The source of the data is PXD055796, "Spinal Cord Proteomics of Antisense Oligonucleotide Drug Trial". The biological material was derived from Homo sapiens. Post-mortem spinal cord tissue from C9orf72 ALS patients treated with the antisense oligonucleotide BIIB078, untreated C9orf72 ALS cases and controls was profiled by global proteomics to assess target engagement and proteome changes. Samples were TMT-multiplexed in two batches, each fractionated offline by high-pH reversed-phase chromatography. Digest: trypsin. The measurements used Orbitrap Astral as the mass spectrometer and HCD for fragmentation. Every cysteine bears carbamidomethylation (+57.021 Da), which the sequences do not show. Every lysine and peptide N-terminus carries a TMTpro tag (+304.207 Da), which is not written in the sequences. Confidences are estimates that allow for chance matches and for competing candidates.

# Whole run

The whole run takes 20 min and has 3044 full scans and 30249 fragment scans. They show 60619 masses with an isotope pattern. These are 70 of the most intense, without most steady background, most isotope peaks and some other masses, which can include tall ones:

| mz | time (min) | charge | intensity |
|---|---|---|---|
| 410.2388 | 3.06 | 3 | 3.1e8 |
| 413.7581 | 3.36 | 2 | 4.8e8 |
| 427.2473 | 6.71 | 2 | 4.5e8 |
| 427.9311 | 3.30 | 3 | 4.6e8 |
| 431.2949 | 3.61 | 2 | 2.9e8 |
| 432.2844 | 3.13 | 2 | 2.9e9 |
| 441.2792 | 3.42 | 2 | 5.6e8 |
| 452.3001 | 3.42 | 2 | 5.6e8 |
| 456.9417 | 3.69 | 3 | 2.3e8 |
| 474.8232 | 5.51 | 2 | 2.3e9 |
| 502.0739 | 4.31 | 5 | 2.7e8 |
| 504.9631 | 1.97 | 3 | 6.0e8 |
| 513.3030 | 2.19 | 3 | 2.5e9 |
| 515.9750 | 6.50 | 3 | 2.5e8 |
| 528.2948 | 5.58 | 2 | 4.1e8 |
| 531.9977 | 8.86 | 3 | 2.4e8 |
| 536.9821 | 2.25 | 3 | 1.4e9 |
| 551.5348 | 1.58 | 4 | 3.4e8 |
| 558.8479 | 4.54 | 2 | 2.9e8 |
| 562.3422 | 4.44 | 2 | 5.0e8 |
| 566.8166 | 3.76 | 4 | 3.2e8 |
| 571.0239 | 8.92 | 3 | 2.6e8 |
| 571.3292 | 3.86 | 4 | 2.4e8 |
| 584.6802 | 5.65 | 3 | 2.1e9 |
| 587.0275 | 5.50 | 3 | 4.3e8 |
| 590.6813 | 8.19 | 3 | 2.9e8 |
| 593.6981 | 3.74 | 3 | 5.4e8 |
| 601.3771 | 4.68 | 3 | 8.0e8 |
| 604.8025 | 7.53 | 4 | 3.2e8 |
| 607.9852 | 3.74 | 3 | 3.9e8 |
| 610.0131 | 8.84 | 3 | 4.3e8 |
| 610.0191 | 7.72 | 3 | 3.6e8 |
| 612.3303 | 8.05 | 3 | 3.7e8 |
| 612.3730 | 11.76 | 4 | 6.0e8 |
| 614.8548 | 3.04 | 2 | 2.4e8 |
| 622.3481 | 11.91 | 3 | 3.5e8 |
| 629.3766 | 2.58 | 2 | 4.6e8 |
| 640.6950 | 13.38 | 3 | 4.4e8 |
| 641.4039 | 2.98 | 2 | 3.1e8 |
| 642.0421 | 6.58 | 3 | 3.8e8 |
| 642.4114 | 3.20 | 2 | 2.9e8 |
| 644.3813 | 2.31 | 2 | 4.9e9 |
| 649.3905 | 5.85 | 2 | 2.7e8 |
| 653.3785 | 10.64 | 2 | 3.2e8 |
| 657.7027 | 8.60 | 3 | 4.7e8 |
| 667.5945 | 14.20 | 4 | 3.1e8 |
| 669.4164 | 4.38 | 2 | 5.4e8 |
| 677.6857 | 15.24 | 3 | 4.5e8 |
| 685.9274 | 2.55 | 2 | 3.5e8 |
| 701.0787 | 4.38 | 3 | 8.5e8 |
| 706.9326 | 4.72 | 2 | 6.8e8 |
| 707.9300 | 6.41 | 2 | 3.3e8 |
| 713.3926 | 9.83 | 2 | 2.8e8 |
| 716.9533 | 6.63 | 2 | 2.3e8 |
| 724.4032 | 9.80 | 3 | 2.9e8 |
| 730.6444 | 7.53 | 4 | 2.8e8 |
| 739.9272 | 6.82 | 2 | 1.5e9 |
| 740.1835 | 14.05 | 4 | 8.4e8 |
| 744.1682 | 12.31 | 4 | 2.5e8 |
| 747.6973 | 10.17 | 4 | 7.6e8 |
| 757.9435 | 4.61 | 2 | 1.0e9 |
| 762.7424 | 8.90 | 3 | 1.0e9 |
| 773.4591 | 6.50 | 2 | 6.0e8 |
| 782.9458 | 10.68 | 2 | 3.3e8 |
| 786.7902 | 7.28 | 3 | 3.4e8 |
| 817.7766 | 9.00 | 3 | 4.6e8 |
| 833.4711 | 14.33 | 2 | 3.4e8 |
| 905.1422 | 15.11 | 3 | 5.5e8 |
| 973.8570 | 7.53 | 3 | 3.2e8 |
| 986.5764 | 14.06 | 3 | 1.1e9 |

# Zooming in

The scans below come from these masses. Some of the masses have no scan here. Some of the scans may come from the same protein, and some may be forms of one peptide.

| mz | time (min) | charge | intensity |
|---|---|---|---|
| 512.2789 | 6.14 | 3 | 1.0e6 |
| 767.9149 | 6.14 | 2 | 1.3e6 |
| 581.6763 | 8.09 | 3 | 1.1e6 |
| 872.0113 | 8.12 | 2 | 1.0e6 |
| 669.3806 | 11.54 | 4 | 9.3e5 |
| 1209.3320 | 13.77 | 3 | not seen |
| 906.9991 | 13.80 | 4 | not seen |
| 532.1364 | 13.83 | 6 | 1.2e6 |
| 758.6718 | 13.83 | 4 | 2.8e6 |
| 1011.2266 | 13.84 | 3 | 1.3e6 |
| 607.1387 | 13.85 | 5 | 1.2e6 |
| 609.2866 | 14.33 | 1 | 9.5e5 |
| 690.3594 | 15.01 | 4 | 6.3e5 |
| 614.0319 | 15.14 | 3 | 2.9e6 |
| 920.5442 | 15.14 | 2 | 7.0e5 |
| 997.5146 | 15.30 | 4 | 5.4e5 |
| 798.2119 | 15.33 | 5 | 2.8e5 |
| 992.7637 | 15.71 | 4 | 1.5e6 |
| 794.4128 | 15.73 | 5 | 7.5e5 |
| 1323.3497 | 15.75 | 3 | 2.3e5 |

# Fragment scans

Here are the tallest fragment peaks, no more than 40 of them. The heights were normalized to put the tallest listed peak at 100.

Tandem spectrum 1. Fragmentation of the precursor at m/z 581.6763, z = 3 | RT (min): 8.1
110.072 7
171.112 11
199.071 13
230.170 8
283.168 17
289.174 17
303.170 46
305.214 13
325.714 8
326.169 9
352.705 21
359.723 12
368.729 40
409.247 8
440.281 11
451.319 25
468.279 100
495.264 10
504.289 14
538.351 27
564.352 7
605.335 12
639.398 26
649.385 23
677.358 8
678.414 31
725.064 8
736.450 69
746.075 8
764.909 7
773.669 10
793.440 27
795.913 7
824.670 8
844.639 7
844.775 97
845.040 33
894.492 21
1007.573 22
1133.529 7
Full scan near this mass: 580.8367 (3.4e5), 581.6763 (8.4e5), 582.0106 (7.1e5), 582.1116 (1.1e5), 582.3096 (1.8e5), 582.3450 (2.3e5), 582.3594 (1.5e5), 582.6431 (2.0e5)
Peak labels:
305.214,whole tag
326.169,int. PID
359.723,y4-H2O++
368.729,y4++
440.281,a1
451.319,y1
468.279,b1
538.351,y2
639.398,y3
678.414,b3
736.450,y4
793.440,b4
894.492,b5
1007.573,b6
Assignment: YPIDTLPTSK (confidence 0.99)

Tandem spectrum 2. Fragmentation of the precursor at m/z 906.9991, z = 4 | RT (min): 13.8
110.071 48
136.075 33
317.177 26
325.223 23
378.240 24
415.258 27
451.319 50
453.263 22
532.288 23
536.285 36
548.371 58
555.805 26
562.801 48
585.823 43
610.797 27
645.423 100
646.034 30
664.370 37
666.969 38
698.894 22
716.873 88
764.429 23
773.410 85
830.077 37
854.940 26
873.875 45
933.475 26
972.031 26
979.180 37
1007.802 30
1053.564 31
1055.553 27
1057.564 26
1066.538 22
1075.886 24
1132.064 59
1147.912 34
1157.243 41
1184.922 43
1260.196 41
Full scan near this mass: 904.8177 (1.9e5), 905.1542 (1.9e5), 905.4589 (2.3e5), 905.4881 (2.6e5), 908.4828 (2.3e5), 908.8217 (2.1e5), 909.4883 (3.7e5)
Peak labels:
110.071,immonium H
136.075,immonium Y
451.319,y1
536.285,b7++
548.371,y2
585.823,b8++
645.423,y3
716.873,b10++
773.410,b11++
854.940,b12++
1053.564,b7-H2O
Assignment: TIHSEQAVFDIYYPTEQVTIQVLPPK (confidence 0.90)

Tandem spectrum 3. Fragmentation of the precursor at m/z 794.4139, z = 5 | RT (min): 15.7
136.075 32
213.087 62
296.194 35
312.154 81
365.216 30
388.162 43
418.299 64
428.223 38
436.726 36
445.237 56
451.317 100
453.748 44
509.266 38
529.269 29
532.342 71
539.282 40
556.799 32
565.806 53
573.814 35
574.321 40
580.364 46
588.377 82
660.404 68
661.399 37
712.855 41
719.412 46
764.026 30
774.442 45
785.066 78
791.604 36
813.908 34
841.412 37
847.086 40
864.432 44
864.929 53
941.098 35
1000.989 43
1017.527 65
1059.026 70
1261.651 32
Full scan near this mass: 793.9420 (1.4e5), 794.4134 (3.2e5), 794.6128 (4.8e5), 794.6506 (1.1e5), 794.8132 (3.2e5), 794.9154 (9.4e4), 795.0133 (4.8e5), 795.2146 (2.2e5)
Peak labels:
136.075,immonium Y
213.087,int. PD
312.154,int. VPD
388.162,int. INC
418.299,b1
451.317,y1
509.266,y10+++
532.342,b2
539.282,int. PDVIN
573.814,y7++
574.321,y7++ isotope
588.377,y2
660.404,b3
712.855,y9++
719.412,y3
774.442,b4
813.908,y11++
847.086,y19+++
864.432,y12++
864.929,y12++ isotope
1000.989,y14++
1017.527,b6
1261.651,y8
Assignment: LNQNDQLLSVPDVINCLTTTYDGLEQMHK (confidence 0.99)

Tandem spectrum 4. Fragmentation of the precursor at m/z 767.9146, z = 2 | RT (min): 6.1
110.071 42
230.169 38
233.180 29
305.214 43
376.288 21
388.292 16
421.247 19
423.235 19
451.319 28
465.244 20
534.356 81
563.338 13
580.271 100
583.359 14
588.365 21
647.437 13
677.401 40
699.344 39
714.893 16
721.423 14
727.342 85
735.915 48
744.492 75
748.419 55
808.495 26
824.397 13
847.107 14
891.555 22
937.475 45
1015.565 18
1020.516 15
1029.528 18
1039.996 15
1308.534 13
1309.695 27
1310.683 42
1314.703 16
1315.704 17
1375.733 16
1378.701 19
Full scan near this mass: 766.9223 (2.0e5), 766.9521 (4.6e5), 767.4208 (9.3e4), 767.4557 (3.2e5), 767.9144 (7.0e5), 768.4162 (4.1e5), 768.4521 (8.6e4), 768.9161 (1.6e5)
Peak labels:
305.214,whole tag
451.319,y1
465.244,b1
534.356,y2-CH4SO
580.271,b2
647.437,y3-CH4SO
699.344,a3
727.342,b3
735.915,p-CH4SO++
744.492,y4-CH4SO
808.495,y4
824.397,b4
891.555,y5-CH4SO
937.475,b5
1020.516,b6-CH4SO
Assignment: CDFPIM(+15.99)K (confidence 0.99)

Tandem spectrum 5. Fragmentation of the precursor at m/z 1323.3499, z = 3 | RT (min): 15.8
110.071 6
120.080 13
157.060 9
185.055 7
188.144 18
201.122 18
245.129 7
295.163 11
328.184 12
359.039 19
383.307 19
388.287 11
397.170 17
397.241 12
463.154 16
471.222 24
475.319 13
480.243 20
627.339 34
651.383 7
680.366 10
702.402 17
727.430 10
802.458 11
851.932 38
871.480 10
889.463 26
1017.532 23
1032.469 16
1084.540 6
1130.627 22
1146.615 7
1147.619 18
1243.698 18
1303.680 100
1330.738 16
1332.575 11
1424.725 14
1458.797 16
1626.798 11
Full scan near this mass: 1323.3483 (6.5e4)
Peak labels:
110.071,immonium H
328.184,int. DVI
471.222,int. NDQL
480.243,y5-NH3++
702.402,y3-NH3
889.463,b5
1017.532,b6
1130.627,b7
1146.615,y7
1243.698,b8
1330.738,b9
1424.725,y9
1626.798,y11
Assignment: LNQNDQLLSVPDVINCLTTTYDGLEQMHK (confidence 0.90)

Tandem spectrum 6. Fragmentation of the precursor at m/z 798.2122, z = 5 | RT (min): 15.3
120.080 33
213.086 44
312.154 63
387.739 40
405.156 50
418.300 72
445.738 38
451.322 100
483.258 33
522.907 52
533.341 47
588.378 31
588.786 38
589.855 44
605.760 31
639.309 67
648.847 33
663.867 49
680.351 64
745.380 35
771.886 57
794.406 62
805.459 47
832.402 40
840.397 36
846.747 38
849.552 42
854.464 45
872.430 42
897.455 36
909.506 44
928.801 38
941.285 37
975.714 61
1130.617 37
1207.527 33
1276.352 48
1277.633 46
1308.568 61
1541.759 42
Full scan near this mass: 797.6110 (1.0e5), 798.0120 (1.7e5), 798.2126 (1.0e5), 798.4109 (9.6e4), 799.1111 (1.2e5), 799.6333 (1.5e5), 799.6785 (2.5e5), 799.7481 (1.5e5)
Peak labels:
418.300,b1
451.322,y1
588.378,y2
872.430,y12++
1130.617,b7
1277.633,y8
1541.759,y10
Assignment: LNQNDQLLSVPDVINCLTTTYDGLEQM(+15.99)HK at M+3 (confidence 0.85)

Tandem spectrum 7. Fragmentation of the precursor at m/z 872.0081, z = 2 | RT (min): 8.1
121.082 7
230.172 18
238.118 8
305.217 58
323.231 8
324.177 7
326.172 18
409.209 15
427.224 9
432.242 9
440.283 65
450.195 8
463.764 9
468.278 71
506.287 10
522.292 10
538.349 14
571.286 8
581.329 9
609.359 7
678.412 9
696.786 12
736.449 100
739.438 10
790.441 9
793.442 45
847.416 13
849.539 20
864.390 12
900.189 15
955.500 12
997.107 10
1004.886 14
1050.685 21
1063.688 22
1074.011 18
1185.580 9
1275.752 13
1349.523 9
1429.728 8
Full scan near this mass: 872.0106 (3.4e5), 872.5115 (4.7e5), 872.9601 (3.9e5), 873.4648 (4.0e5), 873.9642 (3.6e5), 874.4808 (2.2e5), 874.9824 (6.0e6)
Same neutral mass as scan 1, at another charge and at about the same time. Recurring here: that scan's b1, b3, b4, y2 and y4.
Peak labels:
305.217,whole tag
326.172,int. PID
440.283,a1
468.278,b1
538.349,y2
581.329,y8-NH3++
678.412,b3
736.449,y4
793.442,b4
849.539,y5
1275.752,y9
Assignment: YPIDTLPTSK (confidence 0.98)

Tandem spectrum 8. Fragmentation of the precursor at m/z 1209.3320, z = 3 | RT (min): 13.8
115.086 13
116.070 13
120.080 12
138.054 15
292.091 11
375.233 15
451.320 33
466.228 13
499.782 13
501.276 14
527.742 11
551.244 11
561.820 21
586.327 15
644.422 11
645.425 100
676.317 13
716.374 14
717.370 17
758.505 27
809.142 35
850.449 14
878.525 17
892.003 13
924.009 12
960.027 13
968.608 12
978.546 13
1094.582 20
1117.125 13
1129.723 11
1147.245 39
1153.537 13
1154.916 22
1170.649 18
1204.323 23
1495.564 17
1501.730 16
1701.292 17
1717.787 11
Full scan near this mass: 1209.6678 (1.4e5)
Peak labels:
120.080,immonium F
451.320,y1
645.425,y3
758.505,y4
968.608,y6-NH3
1170.649,b8
Assignment: TIHSEQAVFDIYYPTEQVTIQVLPPK at M+1 (confidence 0.60)

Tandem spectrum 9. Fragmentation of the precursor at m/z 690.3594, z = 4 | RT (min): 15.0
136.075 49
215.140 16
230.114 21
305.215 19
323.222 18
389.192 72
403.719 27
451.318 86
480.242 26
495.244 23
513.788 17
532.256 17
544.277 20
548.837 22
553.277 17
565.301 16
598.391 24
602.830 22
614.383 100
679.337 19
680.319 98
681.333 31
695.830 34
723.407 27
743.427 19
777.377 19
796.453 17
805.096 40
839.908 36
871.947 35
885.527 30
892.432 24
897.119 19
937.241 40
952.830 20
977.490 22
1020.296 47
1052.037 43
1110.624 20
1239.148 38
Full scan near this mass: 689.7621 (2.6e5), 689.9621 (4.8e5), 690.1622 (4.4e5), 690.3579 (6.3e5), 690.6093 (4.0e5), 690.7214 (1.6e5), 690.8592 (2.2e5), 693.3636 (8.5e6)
Peak labels:
136.075,immonium Y
305.215,whole tag
451.318,y1
513.788,y6-H2O++
565.301,b2
614.383,y2
680.319,b3
743.427,y3
777.377,b4
977.490,b6
Assignment: EMDPVTQLYTMTSTLEYK (confidence 0.90)

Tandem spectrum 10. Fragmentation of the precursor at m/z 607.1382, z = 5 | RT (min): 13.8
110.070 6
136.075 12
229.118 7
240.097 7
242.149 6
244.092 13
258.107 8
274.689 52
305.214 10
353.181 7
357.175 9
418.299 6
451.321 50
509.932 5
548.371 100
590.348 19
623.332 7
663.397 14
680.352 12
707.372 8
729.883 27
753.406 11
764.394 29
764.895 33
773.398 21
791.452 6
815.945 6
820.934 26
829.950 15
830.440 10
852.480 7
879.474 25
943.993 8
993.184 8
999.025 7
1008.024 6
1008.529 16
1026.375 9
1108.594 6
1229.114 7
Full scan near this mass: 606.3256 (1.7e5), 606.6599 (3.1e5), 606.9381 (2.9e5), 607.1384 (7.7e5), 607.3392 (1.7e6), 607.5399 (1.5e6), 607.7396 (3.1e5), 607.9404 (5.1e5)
Peak labels:
110.070,immonium H
136.075,immonium Y
229.118,int. VE
240.097,int. EQ-H2O
242.149,int. QL
244.092,int. QD
258.107,int. EQ
274.689,y2++
305.214,whole tag
357.175,int. VEQ
418.299,b1
451.321,y1
548.371,y2
590.348,b3
623.332,b8++
663.397,y3
680.352,b10++
729.883,b11++
753.406,b4
764.394,b12-H2O++
764.895,b12-NH3++
773.398,b12++
791.452,y4
820.934,b13-H2O++
829.950,b13++
852.480,b5
879.474,b14++
943.993,b15++
999.025,b16-H2O++
1008.024,b16++
1108.594,b7
Assignment: IGDYVQQHGGVSLVEQLLQDPK (confidence 0.99)

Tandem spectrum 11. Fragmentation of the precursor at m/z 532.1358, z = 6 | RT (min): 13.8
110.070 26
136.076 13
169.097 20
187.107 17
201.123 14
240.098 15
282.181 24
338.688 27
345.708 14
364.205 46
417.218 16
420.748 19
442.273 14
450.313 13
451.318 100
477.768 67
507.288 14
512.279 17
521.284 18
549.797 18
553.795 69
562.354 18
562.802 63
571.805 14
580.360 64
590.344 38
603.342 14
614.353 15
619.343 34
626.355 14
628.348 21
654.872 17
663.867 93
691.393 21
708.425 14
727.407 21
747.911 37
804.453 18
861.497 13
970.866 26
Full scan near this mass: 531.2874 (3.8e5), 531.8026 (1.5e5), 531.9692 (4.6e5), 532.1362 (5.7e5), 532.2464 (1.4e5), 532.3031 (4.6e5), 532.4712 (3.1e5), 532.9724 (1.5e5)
Peak labels:
110.070,immonium H
169.097,int. AP
187.107,int. SV
201.123,int. IS
282.181,int. IAP
345.708,y3-H2O++
364.205,b4++
420.748,b5++
451.318,y1
477.768,b6++
512.279,b7-H2O++
521.284,b7++
562.354,a3
562.802,b8-H2O++
571.805,b8++
580.360,y2
590.344,b3
619.343,b9-H2O++
628.348,b9++
663.867,b10++
691.393,y3-NH3
708.425,y3
727.407,b4
747.911,b12++
804.453,b13++
Assignment: AVDHINSTIAPALISSGLSVVEQEK at M+1 (confidence 0.99)

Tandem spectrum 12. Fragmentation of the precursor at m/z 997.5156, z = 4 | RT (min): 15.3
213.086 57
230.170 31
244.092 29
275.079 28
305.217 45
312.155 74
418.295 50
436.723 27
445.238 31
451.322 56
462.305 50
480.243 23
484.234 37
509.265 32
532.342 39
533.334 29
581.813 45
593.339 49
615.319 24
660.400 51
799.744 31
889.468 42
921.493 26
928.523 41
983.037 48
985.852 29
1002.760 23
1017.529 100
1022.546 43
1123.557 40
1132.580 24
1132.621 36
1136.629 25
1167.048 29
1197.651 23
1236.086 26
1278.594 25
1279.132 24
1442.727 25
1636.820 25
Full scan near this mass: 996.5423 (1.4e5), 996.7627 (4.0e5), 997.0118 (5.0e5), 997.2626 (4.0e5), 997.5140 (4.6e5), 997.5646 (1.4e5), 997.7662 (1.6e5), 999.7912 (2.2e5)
Peak labels:
305.217,whole tag
312.155,int. VPD
418.295,b1
451.322,y1
532.342,b2
581.813,y7++
660.400,b3
889.468,b5
928.523,y5-CH4SO
1017.529,b6
Assignment: LNQNDQLLSVPDVINCLTTTYDGLEQM(+15.99)HK at M+3 (confidence 0.85)

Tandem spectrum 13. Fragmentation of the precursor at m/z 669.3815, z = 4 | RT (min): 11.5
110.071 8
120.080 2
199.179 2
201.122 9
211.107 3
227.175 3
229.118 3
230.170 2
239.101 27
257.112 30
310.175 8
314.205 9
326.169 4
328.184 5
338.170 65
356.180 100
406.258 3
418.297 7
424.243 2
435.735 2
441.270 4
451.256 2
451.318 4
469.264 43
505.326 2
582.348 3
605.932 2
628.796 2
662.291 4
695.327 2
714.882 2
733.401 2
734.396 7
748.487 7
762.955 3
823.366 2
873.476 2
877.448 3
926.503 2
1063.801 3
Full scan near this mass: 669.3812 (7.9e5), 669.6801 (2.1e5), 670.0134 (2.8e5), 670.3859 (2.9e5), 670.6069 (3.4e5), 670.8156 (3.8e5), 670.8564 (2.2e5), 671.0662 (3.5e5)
Peak labels:
110.071,immonium H
406.258,b1
451.318,y1
505.326,b2
734.396,b4
748.487,y4
Assignment: TVNDLSSQLSPLDLHPSLK at M+2 (confidence 0.60)

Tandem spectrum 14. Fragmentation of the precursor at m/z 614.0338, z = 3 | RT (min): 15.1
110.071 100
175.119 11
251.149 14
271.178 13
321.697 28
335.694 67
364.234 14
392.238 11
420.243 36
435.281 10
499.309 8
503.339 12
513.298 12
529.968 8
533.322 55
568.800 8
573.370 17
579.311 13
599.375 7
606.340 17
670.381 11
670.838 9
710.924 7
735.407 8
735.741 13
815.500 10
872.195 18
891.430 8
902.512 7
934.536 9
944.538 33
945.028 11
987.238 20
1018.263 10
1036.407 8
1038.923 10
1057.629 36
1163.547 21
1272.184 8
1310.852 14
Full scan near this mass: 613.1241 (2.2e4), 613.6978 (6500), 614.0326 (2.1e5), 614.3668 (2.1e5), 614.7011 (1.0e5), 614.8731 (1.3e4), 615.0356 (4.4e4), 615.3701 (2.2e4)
Peak labels:
110.071,immonium H
175.119,y1
251.149,int. LH
271.178,y2-NH3
335.694,b3++
364.234,int. LHL
392.238,b4++
420.243,b1
513.298,b6++
533.322,b2
573.370,y5
670.381,b3
710.924,y12++
815.500,y7
944.538,y8
1057.629,y9
Assignment: DLHLLEEIALTLR (confidence 0.99)

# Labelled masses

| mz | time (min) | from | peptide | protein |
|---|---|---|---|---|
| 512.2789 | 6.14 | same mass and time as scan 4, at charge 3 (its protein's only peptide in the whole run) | CDFPIM(+15.99)K | GLO1 (rests on one peptide) |
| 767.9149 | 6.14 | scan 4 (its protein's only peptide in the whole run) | CDFPIM(+15.99)K | GLO1 (rests on one peptide) |
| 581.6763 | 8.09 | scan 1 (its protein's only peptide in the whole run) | YPIDTLPTSK | LCLAT1 (rests on one peptide) |
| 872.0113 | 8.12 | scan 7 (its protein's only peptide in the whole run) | YPIDTLPTSK | LCLAT1 (rests on one peptide) |
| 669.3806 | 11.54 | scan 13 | TVNDLSSQLSPLDLHPSLK at M+2 (uncertain) | UTRN, if the peptide is right |
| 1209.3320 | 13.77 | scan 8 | TIHSEQAVFDIYYPTEQVTIQVLPPK at M+1 (uncertain) | ALCAM, if the peptide is right |
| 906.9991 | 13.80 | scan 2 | TIHSEQAVFDIYYPTEQVTIQVLPPK | ALCAM |
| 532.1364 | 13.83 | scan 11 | AVDHINSTIAPALISSGLSVVEQEK at M+1 | ENO2 |
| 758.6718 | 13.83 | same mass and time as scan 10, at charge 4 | IGDYVQQHGGVSLVEQLLQDPK | HARS1 |
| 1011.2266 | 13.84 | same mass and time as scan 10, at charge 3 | IGDYVQQHGGVSLVEQLLQDPK | HARS1 |
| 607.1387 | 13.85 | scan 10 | IGDYVQQHGGVSLVEQLLQDPK | HARS1 |
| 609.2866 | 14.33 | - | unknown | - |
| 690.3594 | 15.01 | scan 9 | EMDPVTQLYTMTSTLEYK | ALCAM |
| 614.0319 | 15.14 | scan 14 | DLHLLEEIALTLR | UTRN |
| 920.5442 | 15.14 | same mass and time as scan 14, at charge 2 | DLHLLEEIALTLR | UTRN |
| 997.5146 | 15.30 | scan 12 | LNQNDQLLSVPDVINCLTTTYDGLEQM(+15.99)HK at M+3 | UTRN |
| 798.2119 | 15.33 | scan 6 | LNQNDQLLSVPDVINCLTTTYDGLEQM(+15.99)HK at M+3 | UTRN |
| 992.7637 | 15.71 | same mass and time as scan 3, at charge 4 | LNQNDQLLSVPDVINCLTTTYDGLEQMHK | UTRN |
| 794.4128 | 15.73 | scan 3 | LNQNDQLLSVPDVINCLTTTYDGLEQMHK | UTRN |
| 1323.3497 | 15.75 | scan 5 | LNQNDQLLSVPDVINCLTTTYDGLEQMHK | UTRN |

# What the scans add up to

- Scans 2 and 9: 2 peptides of CD166 antigen (ALCAM, Q13740). These scans cover residues 191-208 and 232-257 of its 583 residues. Scan 8 may belong here too.
- Scans 3, 5, 6, 12 and 14: 2 peptides of Utrophin (UTRN, P46939). These scans cover residues 1007-1019 and 2895-2923 of its 3433 residues. Scan 13 may belong here too.